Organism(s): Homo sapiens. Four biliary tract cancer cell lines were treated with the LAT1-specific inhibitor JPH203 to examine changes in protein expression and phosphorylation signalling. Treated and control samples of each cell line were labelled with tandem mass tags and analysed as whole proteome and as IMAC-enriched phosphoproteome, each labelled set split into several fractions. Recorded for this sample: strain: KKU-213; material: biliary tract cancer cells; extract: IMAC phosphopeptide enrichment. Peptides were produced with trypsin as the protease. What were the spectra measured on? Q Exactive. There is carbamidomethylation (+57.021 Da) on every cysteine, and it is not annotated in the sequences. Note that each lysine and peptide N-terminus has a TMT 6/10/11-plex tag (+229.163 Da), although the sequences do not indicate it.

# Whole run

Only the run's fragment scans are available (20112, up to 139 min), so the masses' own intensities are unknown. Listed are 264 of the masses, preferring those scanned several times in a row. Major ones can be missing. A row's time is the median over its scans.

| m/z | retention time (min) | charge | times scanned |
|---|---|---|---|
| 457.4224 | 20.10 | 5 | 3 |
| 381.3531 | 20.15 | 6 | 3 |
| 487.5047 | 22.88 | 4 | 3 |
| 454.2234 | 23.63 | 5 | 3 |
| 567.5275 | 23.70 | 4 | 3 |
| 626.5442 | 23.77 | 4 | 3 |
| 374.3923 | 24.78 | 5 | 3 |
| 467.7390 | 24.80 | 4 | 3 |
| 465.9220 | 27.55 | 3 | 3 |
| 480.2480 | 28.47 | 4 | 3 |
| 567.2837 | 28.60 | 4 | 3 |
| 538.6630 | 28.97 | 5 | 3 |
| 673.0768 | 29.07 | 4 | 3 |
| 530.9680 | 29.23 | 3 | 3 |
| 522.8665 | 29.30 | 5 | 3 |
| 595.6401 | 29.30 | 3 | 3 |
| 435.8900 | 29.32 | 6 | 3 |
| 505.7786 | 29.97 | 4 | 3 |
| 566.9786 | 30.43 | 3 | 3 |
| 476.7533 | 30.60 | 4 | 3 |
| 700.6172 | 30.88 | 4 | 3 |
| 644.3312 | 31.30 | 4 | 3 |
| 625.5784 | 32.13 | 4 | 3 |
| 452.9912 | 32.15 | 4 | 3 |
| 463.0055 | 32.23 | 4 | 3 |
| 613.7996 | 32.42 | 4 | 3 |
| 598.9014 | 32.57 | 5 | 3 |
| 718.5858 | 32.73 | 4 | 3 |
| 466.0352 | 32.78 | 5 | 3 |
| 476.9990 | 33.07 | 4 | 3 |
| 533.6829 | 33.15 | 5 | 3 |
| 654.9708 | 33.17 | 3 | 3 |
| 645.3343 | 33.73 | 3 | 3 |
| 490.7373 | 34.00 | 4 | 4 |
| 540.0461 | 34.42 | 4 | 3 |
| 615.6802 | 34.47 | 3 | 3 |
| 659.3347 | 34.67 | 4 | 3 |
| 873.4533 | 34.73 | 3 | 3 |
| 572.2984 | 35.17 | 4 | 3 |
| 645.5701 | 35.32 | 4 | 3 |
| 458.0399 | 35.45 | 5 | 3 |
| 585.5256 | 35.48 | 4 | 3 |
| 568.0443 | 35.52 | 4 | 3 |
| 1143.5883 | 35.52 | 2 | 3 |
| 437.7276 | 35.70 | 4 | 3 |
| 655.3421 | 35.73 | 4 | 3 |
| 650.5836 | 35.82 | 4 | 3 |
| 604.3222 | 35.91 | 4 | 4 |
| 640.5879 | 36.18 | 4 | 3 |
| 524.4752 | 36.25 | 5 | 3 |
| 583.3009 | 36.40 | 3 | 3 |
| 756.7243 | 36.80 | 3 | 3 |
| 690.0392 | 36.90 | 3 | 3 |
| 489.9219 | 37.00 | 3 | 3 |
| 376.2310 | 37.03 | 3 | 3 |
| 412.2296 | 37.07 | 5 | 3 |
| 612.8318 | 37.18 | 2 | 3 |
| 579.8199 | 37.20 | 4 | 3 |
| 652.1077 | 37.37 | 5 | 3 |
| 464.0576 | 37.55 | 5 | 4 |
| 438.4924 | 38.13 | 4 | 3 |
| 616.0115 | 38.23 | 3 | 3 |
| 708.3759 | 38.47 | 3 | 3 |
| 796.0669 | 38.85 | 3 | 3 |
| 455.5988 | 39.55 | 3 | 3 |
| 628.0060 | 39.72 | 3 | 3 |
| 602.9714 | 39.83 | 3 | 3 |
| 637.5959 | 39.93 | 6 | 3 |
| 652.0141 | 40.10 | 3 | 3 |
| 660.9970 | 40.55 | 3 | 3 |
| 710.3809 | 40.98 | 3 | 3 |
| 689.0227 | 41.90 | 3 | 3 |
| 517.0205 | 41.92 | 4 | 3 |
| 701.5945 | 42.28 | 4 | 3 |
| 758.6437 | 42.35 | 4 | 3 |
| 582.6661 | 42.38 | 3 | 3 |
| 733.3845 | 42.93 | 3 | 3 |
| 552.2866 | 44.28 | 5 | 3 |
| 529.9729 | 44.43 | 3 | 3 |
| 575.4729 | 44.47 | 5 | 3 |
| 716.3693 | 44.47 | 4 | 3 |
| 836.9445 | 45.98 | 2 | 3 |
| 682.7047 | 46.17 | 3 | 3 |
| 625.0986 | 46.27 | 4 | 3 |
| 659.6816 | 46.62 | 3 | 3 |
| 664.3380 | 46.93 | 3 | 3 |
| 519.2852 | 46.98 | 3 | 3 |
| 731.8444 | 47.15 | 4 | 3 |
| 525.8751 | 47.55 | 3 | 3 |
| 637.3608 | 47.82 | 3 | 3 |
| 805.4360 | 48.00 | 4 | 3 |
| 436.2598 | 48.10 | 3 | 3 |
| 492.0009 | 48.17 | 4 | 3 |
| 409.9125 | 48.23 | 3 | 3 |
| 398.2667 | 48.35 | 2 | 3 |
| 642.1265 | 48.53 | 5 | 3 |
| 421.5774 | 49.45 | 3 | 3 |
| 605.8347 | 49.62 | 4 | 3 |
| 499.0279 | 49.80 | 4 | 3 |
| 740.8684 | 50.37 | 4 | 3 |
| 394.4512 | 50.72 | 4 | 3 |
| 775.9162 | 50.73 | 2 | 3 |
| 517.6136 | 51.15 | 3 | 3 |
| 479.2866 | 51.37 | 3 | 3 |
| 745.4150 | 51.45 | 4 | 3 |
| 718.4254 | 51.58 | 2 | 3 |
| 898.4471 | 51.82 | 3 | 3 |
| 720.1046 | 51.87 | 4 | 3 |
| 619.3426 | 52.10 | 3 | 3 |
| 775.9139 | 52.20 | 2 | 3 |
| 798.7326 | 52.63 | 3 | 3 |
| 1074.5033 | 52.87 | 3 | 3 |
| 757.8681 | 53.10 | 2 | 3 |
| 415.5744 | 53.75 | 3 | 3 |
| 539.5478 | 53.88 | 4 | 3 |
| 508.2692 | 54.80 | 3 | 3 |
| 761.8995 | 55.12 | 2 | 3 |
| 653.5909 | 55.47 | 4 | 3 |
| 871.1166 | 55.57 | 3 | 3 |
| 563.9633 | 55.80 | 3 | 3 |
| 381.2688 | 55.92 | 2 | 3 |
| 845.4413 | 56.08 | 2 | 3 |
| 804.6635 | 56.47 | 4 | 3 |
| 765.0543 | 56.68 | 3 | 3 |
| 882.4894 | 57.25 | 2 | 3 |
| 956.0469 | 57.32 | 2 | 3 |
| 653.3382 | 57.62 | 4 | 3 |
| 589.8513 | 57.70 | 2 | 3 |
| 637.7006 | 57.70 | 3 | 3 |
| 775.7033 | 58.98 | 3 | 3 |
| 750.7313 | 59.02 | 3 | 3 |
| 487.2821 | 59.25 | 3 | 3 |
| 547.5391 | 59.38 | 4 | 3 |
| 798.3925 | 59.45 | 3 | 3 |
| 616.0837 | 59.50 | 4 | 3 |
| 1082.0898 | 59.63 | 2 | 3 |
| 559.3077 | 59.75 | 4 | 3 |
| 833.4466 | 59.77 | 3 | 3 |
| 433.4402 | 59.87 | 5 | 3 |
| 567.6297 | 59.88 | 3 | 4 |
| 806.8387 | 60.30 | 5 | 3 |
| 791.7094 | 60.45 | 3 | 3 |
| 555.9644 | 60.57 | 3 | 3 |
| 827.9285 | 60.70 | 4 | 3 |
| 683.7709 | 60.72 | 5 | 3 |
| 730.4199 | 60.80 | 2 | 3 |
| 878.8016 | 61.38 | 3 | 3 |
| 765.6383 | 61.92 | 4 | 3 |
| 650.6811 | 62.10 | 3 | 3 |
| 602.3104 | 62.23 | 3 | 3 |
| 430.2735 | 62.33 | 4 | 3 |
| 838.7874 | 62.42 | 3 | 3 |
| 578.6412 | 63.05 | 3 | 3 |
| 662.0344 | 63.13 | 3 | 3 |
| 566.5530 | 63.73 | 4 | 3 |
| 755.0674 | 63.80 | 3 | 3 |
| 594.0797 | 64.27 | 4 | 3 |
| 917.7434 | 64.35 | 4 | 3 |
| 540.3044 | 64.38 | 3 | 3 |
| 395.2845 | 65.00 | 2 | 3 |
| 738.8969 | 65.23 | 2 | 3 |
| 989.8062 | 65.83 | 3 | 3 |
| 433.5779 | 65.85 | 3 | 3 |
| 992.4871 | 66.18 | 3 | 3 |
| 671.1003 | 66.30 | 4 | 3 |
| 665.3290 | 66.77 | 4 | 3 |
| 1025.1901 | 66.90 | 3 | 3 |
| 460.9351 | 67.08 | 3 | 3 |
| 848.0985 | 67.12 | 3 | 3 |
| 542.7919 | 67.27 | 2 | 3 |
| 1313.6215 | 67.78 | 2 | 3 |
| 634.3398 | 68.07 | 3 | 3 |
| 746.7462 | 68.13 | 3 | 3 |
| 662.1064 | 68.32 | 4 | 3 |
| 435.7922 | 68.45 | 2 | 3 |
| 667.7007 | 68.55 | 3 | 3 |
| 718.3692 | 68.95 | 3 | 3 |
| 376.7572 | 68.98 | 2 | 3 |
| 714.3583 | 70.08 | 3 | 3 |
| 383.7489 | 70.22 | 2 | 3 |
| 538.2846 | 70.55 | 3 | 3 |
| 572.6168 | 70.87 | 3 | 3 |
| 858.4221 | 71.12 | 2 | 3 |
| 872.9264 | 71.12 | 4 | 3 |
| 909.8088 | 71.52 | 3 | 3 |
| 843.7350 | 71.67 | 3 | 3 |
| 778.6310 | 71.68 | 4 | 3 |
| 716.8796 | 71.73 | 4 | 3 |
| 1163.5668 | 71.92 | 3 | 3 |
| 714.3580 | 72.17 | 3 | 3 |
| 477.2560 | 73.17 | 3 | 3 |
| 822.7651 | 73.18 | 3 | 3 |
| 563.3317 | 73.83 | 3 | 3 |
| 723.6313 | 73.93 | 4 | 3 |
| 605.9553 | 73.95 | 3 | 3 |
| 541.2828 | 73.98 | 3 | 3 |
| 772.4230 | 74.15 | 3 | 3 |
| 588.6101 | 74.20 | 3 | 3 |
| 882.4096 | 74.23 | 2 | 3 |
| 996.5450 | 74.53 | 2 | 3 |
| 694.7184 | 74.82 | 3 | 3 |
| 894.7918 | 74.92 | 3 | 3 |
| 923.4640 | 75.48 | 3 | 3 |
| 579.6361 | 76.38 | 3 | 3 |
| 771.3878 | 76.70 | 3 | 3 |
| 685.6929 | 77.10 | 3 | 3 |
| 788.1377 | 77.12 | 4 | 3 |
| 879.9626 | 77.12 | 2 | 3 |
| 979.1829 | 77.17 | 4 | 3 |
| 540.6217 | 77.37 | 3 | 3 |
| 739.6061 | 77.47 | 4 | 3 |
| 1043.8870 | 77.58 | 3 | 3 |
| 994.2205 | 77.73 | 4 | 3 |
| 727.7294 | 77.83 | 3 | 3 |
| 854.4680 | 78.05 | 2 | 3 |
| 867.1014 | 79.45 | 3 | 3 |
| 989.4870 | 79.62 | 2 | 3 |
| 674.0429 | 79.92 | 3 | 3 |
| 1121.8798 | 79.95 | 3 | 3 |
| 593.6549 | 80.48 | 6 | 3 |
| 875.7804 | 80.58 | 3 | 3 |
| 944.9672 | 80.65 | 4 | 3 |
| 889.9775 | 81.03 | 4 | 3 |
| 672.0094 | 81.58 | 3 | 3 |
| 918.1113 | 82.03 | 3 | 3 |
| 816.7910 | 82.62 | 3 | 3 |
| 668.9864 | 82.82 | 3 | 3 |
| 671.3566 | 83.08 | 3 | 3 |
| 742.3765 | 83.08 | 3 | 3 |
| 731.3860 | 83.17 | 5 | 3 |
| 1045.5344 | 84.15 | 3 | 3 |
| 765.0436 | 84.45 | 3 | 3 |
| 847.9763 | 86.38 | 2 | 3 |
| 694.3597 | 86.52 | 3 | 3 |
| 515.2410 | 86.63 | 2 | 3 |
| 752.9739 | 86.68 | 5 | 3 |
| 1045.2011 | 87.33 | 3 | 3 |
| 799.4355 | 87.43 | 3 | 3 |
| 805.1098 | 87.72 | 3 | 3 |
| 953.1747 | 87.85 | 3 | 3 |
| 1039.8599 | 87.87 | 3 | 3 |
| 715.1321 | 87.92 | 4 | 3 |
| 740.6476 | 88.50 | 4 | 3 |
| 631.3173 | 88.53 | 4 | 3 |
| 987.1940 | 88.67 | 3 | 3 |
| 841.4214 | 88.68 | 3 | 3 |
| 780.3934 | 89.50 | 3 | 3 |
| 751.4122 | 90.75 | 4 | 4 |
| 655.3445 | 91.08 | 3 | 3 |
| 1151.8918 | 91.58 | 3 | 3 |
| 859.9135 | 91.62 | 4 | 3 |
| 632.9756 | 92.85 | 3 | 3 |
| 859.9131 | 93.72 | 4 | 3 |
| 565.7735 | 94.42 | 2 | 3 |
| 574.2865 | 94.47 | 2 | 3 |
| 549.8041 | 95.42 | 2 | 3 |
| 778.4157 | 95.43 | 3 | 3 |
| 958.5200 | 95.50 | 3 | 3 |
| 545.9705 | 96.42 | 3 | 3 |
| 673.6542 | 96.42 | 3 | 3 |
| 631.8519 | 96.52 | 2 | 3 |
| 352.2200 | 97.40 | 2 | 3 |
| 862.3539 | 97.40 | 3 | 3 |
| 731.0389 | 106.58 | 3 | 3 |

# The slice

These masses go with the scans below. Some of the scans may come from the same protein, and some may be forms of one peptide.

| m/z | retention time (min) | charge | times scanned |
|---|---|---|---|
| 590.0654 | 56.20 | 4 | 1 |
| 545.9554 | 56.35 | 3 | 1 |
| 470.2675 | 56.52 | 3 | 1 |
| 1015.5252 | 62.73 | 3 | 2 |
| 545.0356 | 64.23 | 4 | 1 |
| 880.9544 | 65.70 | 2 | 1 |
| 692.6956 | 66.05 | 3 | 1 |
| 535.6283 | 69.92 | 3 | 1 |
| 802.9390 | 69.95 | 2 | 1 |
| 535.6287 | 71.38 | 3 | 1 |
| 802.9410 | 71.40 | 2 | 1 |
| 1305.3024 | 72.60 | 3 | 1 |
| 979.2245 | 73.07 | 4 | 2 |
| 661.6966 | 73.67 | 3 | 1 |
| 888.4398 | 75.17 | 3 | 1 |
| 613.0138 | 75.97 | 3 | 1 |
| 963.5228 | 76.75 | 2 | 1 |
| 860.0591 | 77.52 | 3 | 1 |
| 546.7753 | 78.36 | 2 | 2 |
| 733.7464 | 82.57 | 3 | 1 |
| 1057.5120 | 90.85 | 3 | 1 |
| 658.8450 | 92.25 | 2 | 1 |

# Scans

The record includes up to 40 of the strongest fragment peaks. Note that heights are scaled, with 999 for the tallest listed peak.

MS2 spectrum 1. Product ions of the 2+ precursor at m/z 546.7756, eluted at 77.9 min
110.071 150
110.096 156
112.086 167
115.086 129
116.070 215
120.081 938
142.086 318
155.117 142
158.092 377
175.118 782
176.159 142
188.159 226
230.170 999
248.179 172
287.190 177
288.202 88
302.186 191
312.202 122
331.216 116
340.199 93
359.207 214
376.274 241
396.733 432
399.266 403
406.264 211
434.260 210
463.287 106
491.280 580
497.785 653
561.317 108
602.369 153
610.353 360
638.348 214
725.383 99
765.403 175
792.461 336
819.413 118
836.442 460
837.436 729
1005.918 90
Annotation: {"immonium R-NH3": 112.086, "immonium F": 120.081, "y(1)-NH3": 158.092, "y(1)": 175.118, "intact tag": 230.170, "b(1)": 287.190, "y(2)": 288.202, "a(2)": 406.264, "b(2)": 434.260, "a(3)": 463.287, "b(3)": 491.280, "parent-H3PO4²⁺": 497.785, "y(5)-H3PO4": 561.317, "a(4)": 610.353, "b(4)": 638.348}
Rank 1: GFGFS[Phospho]LR (90%); or GFGFS[Phospho]IR (10%)
I/L variants: identical fragment masses.

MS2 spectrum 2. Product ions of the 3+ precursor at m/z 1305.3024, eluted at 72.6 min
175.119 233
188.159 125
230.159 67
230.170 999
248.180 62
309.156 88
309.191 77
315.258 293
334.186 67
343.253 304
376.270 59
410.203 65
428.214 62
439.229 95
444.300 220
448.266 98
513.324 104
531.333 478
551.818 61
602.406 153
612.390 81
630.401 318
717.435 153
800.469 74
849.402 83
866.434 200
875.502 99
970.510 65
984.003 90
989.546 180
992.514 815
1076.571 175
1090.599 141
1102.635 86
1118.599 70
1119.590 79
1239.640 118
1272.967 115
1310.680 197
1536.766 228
Annotation: {"y(1)": 175.119, "intact tag": 230.170, "a(1)": 315.258, "b(1)": 343.253, "int. PTQT": 428.214, "y(3)": 439.229, "b(2)": 444.300, "int. PPPR": 448.266, "b(3)-H2O": 513.324, "b(3)": 531.333, "a(4)": 602.406, "b(4)-H2O": 612.390, "b(4)": 630.401, "b(5)": 717.435, "b(6)-H2O": 800.469, "y(7)-NH3": 849.402, "y(7)": 866.434, "b(7)": 875.502, "y(17)-NH3²⁺": 984.003, "b(8)": 989.546, "y(17)²⁺": 992.514, "y(9)": 1076.571, "b(9)": 1102.635, "y(10)": 1239.640, "y(11)": 1310.680, "y(13)": 1536.766}
Rank 1: ITSVSTGNLCTEEQT[Phospho]PPPRPEAYPIPTQTYTR (85%); or ITSVSTGNLCT[Phospho]EEQTPPPRPEAYPIPTQTYTR (15%)
Positional isomers that this scan does not fully resolve.

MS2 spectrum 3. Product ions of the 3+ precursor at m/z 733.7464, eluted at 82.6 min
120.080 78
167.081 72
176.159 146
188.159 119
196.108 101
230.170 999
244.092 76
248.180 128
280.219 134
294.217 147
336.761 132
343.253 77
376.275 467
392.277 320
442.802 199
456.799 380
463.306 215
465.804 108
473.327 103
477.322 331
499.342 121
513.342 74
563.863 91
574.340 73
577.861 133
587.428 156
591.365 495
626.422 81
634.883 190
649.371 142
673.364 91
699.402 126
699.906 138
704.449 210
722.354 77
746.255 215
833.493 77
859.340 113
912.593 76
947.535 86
Annotation: {"intact tag": 230.170, "int. EN": 244.092, "b(1)²⁺": 294.217, "y(1)": 376.275, "b(3)-H3PO4²⁺": 392.277, "b(4)-H3PO4²⁺": 456.799, "y(2)": 477.322, "b(5)-H3PO4²⁺": 513.342, "y(3)-NH3": 574.340, "b(6)-H3PO4²⁺": 577.861, "b(1)": 587.428, "y(3)": 591.365, "b(7)-H3PO4²⁺": 634.883, "b(8)-H3PO4²⁺": 699.402, "b(8)-H3PO4²⁺ 13C": 699.906, "y(4)": 704.449, "y(5)": 833.493, "b(4)-H3PO4": 912.593, "y(6)": 947.535}
Rank 1: KLT[Phospho]ELENELNTK (99%)

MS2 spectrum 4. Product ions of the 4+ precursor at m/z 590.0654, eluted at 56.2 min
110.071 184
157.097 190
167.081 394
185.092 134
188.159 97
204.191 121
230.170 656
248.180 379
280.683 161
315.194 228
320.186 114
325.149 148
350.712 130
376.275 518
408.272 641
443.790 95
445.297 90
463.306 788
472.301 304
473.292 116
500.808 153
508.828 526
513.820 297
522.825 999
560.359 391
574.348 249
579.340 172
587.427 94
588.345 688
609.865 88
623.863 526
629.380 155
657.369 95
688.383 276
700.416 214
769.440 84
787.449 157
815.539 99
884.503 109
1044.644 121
Annotation: {"int. PS-CO": 157.097, "int. PS-H2O": 167.081, "int. PS": 185.092, "intact tag": 230.170, "y(3)²⁺": 280.683, "y(4)-H3PO4²⁺": 315.194, "y(5)-H3PO4²⁺": 350.712, "y(1)": 376.275, "b(3)²⁺": 408.272, "b(4)²⁺": 443.790, "y(2)-H2O": 445.297, "y(2)": 463.306, "b(5)²⁺": 472.301, "b(6)-H2O²⁺": 513.820, "b(6)²⁺": 522.825, "y(3)": 560.359, "b(7)-H2O²⁺": 579.340, "b(1)": 587.427, "b(7)²⁺": 588.345, "b(8)²⁺": 623.863, "y(4)-H3PO4": 629.380, "b(9)²⁺": 688.383, "y(5)-H3PO4": 700.416, "y(6)-H3PO4": 787.449, "b(3)": 815.539, "y(7)-H3PO4": 884.503, "b(6)": 1044.644}
Rank 1: KIDAGTMAEPSAS[Phospho]PSK (99%)

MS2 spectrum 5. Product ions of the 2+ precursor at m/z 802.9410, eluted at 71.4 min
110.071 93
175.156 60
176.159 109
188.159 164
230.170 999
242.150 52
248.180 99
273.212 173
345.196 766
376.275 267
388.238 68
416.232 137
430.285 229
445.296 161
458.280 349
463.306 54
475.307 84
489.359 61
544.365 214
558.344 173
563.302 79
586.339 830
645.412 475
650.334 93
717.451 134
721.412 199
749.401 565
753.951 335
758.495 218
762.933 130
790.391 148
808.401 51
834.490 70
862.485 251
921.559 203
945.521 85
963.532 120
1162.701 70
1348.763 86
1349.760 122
Annotation: {"intact tag": 230.170, "int. LQ": 242.150, "b(1)": 345.196, "y(1)": 376.275, "a(2)": 430.285, "y(2)-H3PO4": 445.296, "b(2)": 458.280, "y(3)-H3PO4": 544.365, "a(3)": 558.344, "b(3)": 586.339, "y(4)-H3PO4": 645.412, "a(4)": 721.412, "b(4)": 749.401, "parent-H3PO4²⁺": 753.951, "y(5)-H3PO4": 758.495, "a(5)": 834.490, "b(5)": 862.485, "y(6)-H3PO4": 921.559, "b(6)-H2O": 945.521, "b(6)": 963.532, "y(8)-H3PO4": 1162.701}
Rank 1: DLQYITVS[Phospho]K (98%)

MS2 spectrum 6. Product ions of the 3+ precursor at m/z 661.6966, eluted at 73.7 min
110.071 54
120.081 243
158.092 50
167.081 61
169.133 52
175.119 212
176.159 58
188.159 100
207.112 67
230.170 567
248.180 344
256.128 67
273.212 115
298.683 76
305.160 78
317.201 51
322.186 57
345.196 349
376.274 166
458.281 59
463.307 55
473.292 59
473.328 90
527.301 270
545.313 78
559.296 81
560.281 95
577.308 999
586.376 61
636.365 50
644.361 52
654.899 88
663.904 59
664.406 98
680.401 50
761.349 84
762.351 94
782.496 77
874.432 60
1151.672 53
Annotation: {"immonium F": 120.081, "y(1)-NH3": 158.092, "y(1)": 175.119, "intact tag": 230.170, "int. PAS": 256.128, "y(2)-NH3": 305.160, "a(1)": 317.201, "y(2)": 322.186, "b(1)": 345.196, "b(2)": 458.281, "int. KD": 473.292, "b(3)-H3PO4": 527.301, "y(5)-H2O": 559.296, "y(5)-NH3": 560.281, "y(5)": 577.308, "int. LKD": 586.376, "b(8)-H3PO4²⁺": 654.899, "int. PVLKD": 782.496}
Rank 1: DIS[Phospho]PVLKDPASFR (99%)

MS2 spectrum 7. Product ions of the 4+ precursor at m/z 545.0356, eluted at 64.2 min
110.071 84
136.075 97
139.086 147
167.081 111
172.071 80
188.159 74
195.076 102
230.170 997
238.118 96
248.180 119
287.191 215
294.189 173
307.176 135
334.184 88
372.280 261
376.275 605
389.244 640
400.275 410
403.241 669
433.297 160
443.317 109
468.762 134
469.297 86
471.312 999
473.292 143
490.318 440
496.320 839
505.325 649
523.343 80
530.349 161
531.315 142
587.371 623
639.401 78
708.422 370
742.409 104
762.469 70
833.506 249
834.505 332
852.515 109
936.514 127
Annotation: {"int. GN": 172.071, "intact tag": 230.170, "b(1)": 287.191, "y(3)²⁺": 294.189, "a(2)": 372.280, "y(1)": 376.275, "b(2)": 400.275, "a(3)": 443.317, "b(3)": 471.312, "y(2)-NH3": 473.292, "y(2)": 490.318, "y(3)": 587.371, "b(5)": 639.401, "b(6)-H3PO4": 708.422, "b(8)-H3PO4": 936.514}
Rank 1: GIAPAS[Phospho]PMLGNASNPNK (99%)

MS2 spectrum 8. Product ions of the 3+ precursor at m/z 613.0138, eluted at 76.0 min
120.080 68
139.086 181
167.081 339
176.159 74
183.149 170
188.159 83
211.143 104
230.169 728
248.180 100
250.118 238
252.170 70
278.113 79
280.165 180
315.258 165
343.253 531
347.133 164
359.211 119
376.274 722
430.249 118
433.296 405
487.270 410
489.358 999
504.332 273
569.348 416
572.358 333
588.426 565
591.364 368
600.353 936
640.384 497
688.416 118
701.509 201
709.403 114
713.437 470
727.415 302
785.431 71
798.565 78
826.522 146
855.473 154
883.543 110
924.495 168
Annotation: {"intact tag": 230.169, "b(1)": 359.211, "y(1)": 376.274, "b(2)": 430.249, "y(2)": 433.296, "b(3)": 487.270, "y(3)": 504.332, "a(4)": 572.358, "y(4)": 591.364, "b(4)": 600.353, "y(5)": 688.416, "b(5)": 713.437, "b(6)": 826.522, "b(7)": 883.543}
Rank 1: EAGLILGVS[Phospho]PSAGK (99%)

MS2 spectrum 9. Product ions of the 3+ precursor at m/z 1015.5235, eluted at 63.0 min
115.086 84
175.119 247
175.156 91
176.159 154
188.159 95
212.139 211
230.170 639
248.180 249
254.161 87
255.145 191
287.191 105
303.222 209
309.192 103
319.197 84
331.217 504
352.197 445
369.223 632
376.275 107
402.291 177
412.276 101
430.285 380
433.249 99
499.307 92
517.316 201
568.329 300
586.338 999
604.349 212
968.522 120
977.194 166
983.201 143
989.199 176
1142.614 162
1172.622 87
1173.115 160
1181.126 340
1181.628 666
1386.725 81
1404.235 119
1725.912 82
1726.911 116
Annotation: {"y(1)": 175.119, "intact tag": 230.170, "y(2)-H2O": 254.161, "y(2)-NH3": 255.145, "a(1)": 303.222, "b(1)": 331.217, "y(3)-NH3": 352.197, "y(3)": 369.223, "a(2)": 402.291, "b(2)-H2O": 412.276, "b(2)": 430.285, "b(3)-H2O": 499.307, "b(3)": 517.316, "b(4)-H3PO4": 586.338, "b(8)-H3PO4": 968.522, "y(11)": 1142.614, "y(24)-NH3²⁺": 1172.622, "y(24)-NH3²⁺ 13C": 1173.115, "y(24)²⁺": 1181.126, "y(24)²⁺ 13C": 1181.628, "b(27)-H3PO4²⁺": 1386.725, "y(18)": 1725.912, "y(18) 13C": 1726.911}
Rank 1: TVSS[Phospho]PPTSPRPGSAATVSASTSNIIPPR (65%); or TVSSPPTS[Phospho]PRPGSAATVSASTSNIIPPR (20%); or TVSSPPT[Phospho]SPRPGSAATVSASTSNIIPPR (5%)
Positional isomers that this scan does not fully resolve.

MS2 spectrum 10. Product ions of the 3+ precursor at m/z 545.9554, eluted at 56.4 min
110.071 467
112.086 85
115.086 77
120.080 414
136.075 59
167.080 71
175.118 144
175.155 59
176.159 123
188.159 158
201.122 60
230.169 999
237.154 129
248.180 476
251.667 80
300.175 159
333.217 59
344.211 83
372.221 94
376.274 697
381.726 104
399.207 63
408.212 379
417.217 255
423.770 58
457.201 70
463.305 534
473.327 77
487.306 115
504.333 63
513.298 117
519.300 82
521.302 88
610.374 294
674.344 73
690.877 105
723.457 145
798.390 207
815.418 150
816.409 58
Annotation: {"immonium R-NH3": 112.086, "immonium F": 120.080, "intact tag": 230.169, "b(2)²⁺": 237.154, "b(4)-H2O²⁺": 300.175, "y(1)": 376.274, "b(6)-H3PO4²⁺": 408.212, "b(6)²⁺": 457.201, "y(2)": 463.305, "parent-H3PO4³⁺": 513.298, "y(3)": 610.374, "y(4)": 723.457, "b(6)-H3PO4": 815.418}
Rank 1: SRGST[Phospho]N[Deamidated]LFSK (70%); or another sequence or form (30%)

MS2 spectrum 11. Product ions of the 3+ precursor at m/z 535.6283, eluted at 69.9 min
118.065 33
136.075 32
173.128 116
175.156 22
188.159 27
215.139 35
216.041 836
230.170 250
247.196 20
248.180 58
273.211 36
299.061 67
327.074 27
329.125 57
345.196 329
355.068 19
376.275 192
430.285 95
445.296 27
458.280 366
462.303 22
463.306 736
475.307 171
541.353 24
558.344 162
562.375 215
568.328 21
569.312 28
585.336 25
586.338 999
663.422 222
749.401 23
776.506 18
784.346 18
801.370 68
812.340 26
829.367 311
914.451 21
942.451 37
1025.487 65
Same neutral mass as scan 5, at another charge. A modification may sit on another residue here, which would move the fragments between the two sites. Shared peaks include scan 5's b(1), b(2), b(3) and y(1).
Annotation: {"immonium Y": 136.075, "int. IT": 215.139, "immonium Y(ph)": 216.041, "intact tag": 230.170, "b(1)": 345.196, "y(1)": 376.275, "a(2)": 430.285, "y(2)-H2O": 445.296, "b(2)": 458.280, "y(2)": 463.306, "a(3)": 558.344, "y(3)": 562.375, "b(3)-H2O": 568.328, "b(3)-NH3": 569.312, "b(3)": 586.338, "y(4)": 663.422, "y(5)": 776.506, "a(4)": 801.370, "b(4)-NH3": 812.340, "b(4)": 829.367, "a(5)": 914.451, "b(5)": 942.451, "b(6)-H2O": 1025.487}
Rank 1: DLQY[Phospho]ITVSK (99%)

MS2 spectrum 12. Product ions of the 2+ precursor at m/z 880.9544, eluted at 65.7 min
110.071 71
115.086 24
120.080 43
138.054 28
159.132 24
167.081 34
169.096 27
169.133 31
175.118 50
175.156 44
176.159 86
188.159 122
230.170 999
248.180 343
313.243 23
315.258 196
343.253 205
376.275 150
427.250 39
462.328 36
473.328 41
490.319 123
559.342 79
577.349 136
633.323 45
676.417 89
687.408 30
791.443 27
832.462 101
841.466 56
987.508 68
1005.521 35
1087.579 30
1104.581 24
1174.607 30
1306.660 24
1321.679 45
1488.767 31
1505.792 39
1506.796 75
Annotation: {"immonium F": 120.080, "intact tag": 230.170, "a(1)": 315.258, "b(1)": 343.253, "y(1)": 376.275, "a(2)": 462.328, "b(2)": 490.319, "b(3)-H3PO4": 559.342, "y(3)": 577.349, "y(4)": 676.417, "b(4)-H3PO4": 687.408, "y(5)": 791.443, "b(7)-H3PO4": 987.508, "y(8)": 1104.581}
Rank 1: LFS[Phospho]QGQDVSNK (99%)

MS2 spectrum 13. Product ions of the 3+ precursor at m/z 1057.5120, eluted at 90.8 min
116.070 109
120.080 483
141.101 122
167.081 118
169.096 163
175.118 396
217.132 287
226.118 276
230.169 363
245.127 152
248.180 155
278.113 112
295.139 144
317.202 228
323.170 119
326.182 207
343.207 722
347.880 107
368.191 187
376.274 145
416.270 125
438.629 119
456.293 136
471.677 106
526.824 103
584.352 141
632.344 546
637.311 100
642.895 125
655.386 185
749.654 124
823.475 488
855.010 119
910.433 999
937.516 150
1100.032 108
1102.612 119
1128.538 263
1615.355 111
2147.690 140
Annotation: {"immonium F": 120.080, "int. AP-CO": 141.101, "int. AP": 169.096, "y(1)": 175.118, "int. PF-CO": 217.132, "int. PQ": 226.118, "intact tag": 230.169, "int. PF": 245.127, "b(1)": 317.202, "y(3)-NH3": 326.182, "y(3)": 343.207, "int. PAAQ": 368.191, "b(2)": 416.270, "y(4)": 456.293, "y(5)": 584.352, "b(4)": 632.344, "y(6)": 655.386, "y(8)": 823.475, "b(6)": 910.433, "y(9)": 937.516, "b(8)": 1128.538}
Rank 1: SVTDYDFAPFLNNS[Phospho]PQQNPAAQIPAR (90%)

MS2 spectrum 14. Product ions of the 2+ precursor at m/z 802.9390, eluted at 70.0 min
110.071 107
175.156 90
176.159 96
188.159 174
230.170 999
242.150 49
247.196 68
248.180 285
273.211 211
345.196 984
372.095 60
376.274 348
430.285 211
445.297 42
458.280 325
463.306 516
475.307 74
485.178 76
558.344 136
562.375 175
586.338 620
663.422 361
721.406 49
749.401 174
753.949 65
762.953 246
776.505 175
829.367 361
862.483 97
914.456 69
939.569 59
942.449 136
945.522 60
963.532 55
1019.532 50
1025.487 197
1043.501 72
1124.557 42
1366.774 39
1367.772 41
The same neutral mass as scan 11, in a different charge state and at about the same time. Shared peaks include that scan's b(3), b(4), b(5), y(1), y(2), y(3), y(4) and y(5).
Annotation: {"intact tag": 230.170, "int. LQ": 242.150, "b(1)": 345.196, "int. QY[Phospho]": 372.095, "y(1)": 376.274, "a(2)": 430.285, "y(2)-H2O": 445.297, "b(2)": 458.280, "y(2)": 463.306, "int. LQY[Phospho]": 485.178, "a(3)": 558.344, "y(3)": 562.375, "b(3)": 586.338, "y(4)": 663.422, "parent-H3PO4²⁺": 753.949, "y(5)": 776.505, "b(4)": 829.367, "a(5)": 914.456, "b(5)": 942.449, "y(6)": 1019.532, "b(6)-H2O": 1025.487, "b(6)": 1043.501, "b(7)-H2O": 1124.557}
Rank 1: DLQY[Phospho]ITVSK (99%)

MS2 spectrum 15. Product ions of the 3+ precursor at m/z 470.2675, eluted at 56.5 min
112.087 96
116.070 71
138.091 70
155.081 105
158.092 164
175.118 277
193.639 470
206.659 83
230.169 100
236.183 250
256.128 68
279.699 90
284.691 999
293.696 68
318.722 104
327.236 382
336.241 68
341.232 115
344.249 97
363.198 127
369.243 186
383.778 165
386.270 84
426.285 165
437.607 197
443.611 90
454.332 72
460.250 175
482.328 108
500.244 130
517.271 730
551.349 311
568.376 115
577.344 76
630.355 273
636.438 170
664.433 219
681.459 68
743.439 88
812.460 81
Annotation: {"immonium R-NH3": 112.087, "int. GP": 155.081, "y(1)-NH3": 158.092, "y(1)": 175.118, "b(1)²⁺": 193.639, "intact tag": 230.169, "int. GPT": 256.128, "b(3)-H3PO4²⁺": 284.691, "b(4)-H3PO4²⁺": 341.232, "y(3)": 363.198, "b(1)": 386.270, "b(6)-H3PO4²⁺": 426.285, "parent-H3PO4³⁺": 437.607, "y(4)": 460.250, "b(2)-NH3": 482.328, "y(5)-NH3": 500.244, "y(5)": 517.271, "b(3)-H3PO4": 568.376, "y(6)": 630.355, "b(4)-H3PO4": 681.459, "y(7)": 743.439, "y(8)-H3PO4": 812.460}
Rank 1: RLS[Phospho]IIGPTSR (99%)

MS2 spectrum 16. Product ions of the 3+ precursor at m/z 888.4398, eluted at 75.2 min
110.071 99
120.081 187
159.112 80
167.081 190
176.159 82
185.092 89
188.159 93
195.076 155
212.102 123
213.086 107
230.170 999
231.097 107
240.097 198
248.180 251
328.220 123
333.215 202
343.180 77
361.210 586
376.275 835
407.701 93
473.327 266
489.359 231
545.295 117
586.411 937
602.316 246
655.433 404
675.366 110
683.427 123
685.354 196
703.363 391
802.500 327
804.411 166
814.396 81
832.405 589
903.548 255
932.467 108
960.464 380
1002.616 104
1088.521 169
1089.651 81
Annotation: {"immonium F": 120.081, "int. PS-H2O": 167.081, "int. PS": 185.092, "int. TE-H2O": 213.086, "intact tag": 230.170, "int. TE": 231.097, "y(4)-H3PO4²⁺": 328.220, "a(1)": 333.215, "b(1)": 361.210, "y(1)": 376.275, "y(2)": 489.359, "b(3)": 545.295, "y(3)": 586.411, "b(4)": 602.316, "y(4)-H3PO4": 655.433, "a(5)": 675.366, "b(5)-H2O": 685.354, "b(5)": 703.363, "y(5)-H3PO4": 802.500, "a(6)": 804.411, "b(6)-H2O": 814.396, "b(6)": 832.405, "y(6)-H3PO4": 903.548, "a(7)": 932.467, "b(7)": 960.464, "y(7)-H3PO4": 1002.616, "b(8)": 1088.521, "y(8)-H3PO4": 1089.651}
Rank 1: MPSGTEQQTEGTSVTFS[Phospho]PLK (99%)

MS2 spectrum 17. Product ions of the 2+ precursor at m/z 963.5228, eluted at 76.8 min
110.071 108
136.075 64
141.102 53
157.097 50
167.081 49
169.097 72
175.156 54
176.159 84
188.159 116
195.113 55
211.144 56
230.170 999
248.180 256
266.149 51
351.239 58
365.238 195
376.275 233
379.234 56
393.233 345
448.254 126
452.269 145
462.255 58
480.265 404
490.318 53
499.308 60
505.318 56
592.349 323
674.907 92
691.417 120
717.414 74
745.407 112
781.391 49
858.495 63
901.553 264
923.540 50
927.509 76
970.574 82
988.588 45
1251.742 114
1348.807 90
Annotation: {"immonium Y": 136.075, "int. PA-CO": 141.102, "int. PA": 169.097, "int. PP": 195.113, "int. PL": 211.144, "intact tag": 230.170, "int. PPA": 266.149, "a(1)": 365.238, "y(1)": 376.275, "int. PPAI": 379.234, "b(1)": 393.233, "a(2)": 452.269, "b(2)-H2O": 462.255, "b(2)": 480.265, "y(2)": 505.318, "y(3)": 592.349, "y(11)-H3PO4²⁺": 674.907, "y(4)": 691.417, "a(5)": 717.414, "b(5)": 745.407, "b(6)": 858.495, "y(6)": 901.553, "b(7)-H3PO4": 927.509, "y(7)-H3PO4": 970.574, "y(10)-H3PO4": 1251.742, "y(11)-H3PO4": 1348.807}
Rank 1: YSPPAIS[Phospho]PLVSEK (99%)

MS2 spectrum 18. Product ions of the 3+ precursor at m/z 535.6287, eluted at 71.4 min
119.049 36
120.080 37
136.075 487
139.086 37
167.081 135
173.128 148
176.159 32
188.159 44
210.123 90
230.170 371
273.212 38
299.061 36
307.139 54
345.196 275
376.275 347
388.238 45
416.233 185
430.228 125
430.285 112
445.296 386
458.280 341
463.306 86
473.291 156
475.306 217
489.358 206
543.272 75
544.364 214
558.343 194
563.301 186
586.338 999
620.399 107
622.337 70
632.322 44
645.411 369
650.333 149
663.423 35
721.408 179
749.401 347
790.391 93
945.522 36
Same neutral mass as scan 14, at another charge. A modification may sit on another residue here, which would move the fragments between the two sites. The peaks in common include scan 14's b(1), b(2), b(3) and y(1).
Annotation: {"immonium Y": 136.075, "intact tag": 230.170, "b(1)": 345.196, "y(1)": 376.275, "a(2)": 430.285, "y(2)-H3PO4": 445.296, "b(2)": 458.280, "y(2)": 543.272, "y(3)-H3PO4": 544.364, "a(3)": 558.343, "b(3)": 586.338, "y(4)-H3PO4": 645.411, "a(4)": 721.408, "b(4)": 749.401, "b(6)-H2O": 945.522}
Rank 1: DLQYITVS[Phospho]K (99%)

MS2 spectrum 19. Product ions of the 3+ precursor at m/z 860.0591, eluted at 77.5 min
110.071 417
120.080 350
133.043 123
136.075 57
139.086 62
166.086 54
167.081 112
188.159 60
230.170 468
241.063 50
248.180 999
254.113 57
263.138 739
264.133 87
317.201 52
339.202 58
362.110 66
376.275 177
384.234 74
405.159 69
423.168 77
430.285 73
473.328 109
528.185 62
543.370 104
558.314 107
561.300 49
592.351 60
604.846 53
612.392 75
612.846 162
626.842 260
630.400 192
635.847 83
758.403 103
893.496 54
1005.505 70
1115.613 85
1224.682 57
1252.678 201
Annotation: none
Rank 1: no reliable match

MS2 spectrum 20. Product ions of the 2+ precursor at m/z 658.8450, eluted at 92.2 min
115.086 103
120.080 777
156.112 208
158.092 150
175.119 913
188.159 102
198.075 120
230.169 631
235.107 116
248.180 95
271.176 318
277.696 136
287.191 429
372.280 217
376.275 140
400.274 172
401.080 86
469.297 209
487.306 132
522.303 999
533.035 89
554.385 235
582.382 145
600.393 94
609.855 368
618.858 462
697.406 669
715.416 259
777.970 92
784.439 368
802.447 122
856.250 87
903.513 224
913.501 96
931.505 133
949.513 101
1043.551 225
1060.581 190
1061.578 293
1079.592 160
Annotation: {"immonium F": 120.080, "y(1)-NH3": 158.092, "y(1)": 175.119, "intact tag": 230.169, "y(2)-NH3": 271.176, "b(1)": 287.191, "a(2)": 372.280, "b(2)": 400.274, "b(3)-H2O": 469.297, "b(3)": 487.306, "b(4)-H2O": 582.382, "b(4)": 600.393, "parent-H3PO4²⁺": 609.855, "b(5)-H2O": 697.406, "b(5)": 715.416, "b(6)-H3PO4": 784.439, "b(7)-H3PO4": 931.505}
Rank 1: GLSLDS[Phospho]FLR (55%); or GLS[Phospho]LDSFLR (45%)
Positional isomers that this scan does not fully resolve.

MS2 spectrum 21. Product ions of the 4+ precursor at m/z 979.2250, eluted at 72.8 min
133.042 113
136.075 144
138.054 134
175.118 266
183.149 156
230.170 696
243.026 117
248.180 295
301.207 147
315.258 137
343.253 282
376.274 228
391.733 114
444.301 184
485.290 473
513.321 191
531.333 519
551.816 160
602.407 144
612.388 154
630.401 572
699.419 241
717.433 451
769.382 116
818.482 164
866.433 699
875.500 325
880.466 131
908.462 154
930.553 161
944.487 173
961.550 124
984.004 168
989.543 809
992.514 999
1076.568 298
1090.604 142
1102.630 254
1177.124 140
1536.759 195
Same neutral mass as scan 2, in a different charge state and at about the same time. Shared peaks include scan 2's b(7), b(8), b(9), y(1), y(7), y(9), y(13) and y(17)²⁺.
Annotation: {"immonium C(cam)": 133.042, "immonium Y": 136.075, "y(1)": 175.118, "intact tag": 230.170, "a(1)": 315.258, "b(1)": 343.253, "b(2)": 444.301, "b(3)-H2O": 513.321, "b(3)": 531.333, "a(4)": 602.407, "b(4)-H2O": 612.388, "b(4)": 630.401, "b(5)-H2O": 699.419, "b(5)": 717.433, "y(6)": 769.382, "b(6)": 818.482, "y(7)": 866.433, "b(7)": 875.500, "a(8)": 961.550, "y(17)-NH3²⁺": 984.004, "b(8)": 989.543, "y(17)²⁺": 992.514, "y(9)": 1076.568, "b(9)": 1102.630, "y(13)": 1536.759}
Rank 1: ITSVSTGNLCTEEQT[Phospho]PPPRPEAYPIPTQTYTR (75%); or ITSVSTGNLCT[Phospho]EEQTPPPRPEAYPIPTQTYTR (15%)
Positional isomers that this scan does not fully resolve.

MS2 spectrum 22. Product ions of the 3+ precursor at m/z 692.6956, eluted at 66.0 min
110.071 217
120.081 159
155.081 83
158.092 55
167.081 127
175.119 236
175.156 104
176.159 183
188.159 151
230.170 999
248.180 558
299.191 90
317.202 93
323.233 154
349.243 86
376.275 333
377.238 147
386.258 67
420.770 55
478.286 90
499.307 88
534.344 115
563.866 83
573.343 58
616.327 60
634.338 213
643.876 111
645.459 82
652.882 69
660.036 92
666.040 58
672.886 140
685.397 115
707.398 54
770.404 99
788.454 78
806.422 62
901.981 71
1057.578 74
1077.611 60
Annotation: {"immonium F": 120.081, "y(1)-NH3": 158.092, "y(1)": 175.119, "intact tag": 230.170, "y(3)²⁺": 323.233, "a(1)": 349.243, "b(1)": 377.238, "b(2)": 478.286, "b(4)-H3PO4": 634.338, "y(3)": 645.459, "parent-H3PO4³⁺": 660.036, "y(10)²⁺": 672.886, "y(11)-H3PO4²⁺": 707.398, "y(7)": 1077.611}
Rank 1: FTSS[Phospho]PGLSTEDLKR (95%)

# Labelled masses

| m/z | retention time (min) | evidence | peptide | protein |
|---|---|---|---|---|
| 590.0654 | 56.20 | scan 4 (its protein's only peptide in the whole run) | KIDAGTMAEPSAS[Phospho]PSK | C9orf40 (rests on one peptide) |
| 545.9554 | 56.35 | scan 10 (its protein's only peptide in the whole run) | SRGST[Phospho]N[Deamidated]LFSK (uncertain) | MARK3, if the peptide is right (rests on one peptide) |
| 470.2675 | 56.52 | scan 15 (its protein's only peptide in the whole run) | RLS[Phospho]IIGPTSR | MAP3K2 (rests on one peptide) |
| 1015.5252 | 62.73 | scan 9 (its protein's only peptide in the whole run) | TVSS[Phospho]PPTSPRPGSAATVSASTSNIIPPR (site uncertain) | SRP72 (rests on one peptide) |
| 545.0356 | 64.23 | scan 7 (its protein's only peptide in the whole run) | GIAPAS[Phospho]PMLGNASNPNK | MARK3 (rests on one peptide) |
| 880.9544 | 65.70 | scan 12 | LFS[Phospho]QGQDVSNK | AFDN |
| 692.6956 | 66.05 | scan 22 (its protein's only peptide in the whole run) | FTSS[Phospho]PGLSTEDLKR | CASK (rests on one peptide) |
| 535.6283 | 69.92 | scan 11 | DLQY[Phospho]ITVSK | AFDN |
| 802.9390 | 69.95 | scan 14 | DLQY[Phospho]ITVSK | AFDN |
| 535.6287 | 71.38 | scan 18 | DLQYITVS[Phospho]K | AFDN |
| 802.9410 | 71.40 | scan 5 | DLQYITVS[Phospho]K | AFDN |
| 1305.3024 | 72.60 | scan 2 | ITSVSTGNLCTEEQT[Phospho]PPPRPEAYPIPTQTYTR (site uncertain) | AFDN |
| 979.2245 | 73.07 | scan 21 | ITSVSTGNLCTEEQT[Phospho]PPPRPEAYPIPTQTYTR (site uncertain) | AFDN |
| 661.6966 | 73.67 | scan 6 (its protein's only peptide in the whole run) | DIS[Phospho]PVLKDPASFR | APRT (rests on one peptide) |
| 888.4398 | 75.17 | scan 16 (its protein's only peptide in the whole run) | MPSGTEQQTEGTSVTFS[Phospho]PLK | BCORL1 (rests on one peptide) |
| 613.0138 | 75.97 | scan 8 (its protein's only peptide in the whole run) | EAGLILGVS[Phospho]PSAGK | DNAJC15 (rests on one peptide) |
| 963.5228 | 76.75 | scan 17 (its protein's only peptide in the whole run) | YSPPAIS[Phospho]PLVSEK | USP10 (rests on one peptide) |
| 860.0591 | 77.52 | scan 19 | no label | - |
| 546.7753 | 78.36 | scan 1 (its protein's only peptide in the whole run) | GFGFS[Phospho]LR | MAGI3 (or a close relative) (rests on one peptide) |
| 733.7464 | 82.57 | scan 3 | KLT[Phospho]ELENELNTK | AFDN |
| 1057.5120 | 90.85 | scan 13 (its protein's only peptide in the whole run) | SVTDYDFAPFLNNS[Phospho]PQQNPAAQIPAR | MYO6 (rests on one peptide) |
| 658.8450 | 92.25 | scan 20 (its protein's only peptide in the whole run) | GLSLDS[Phospho]FLR (site uncertain) | RBBP8NL (rests on one peptide) |

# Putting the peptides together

- Scans 2, 3, 5, 11, 12, 14, 18 and 21: 4 peptides of Afadin (AFDN, P55196). These scans cover residues 1197-1228, 1494-1502, 1797-1807 and 1813-1824 of its 1824 residues.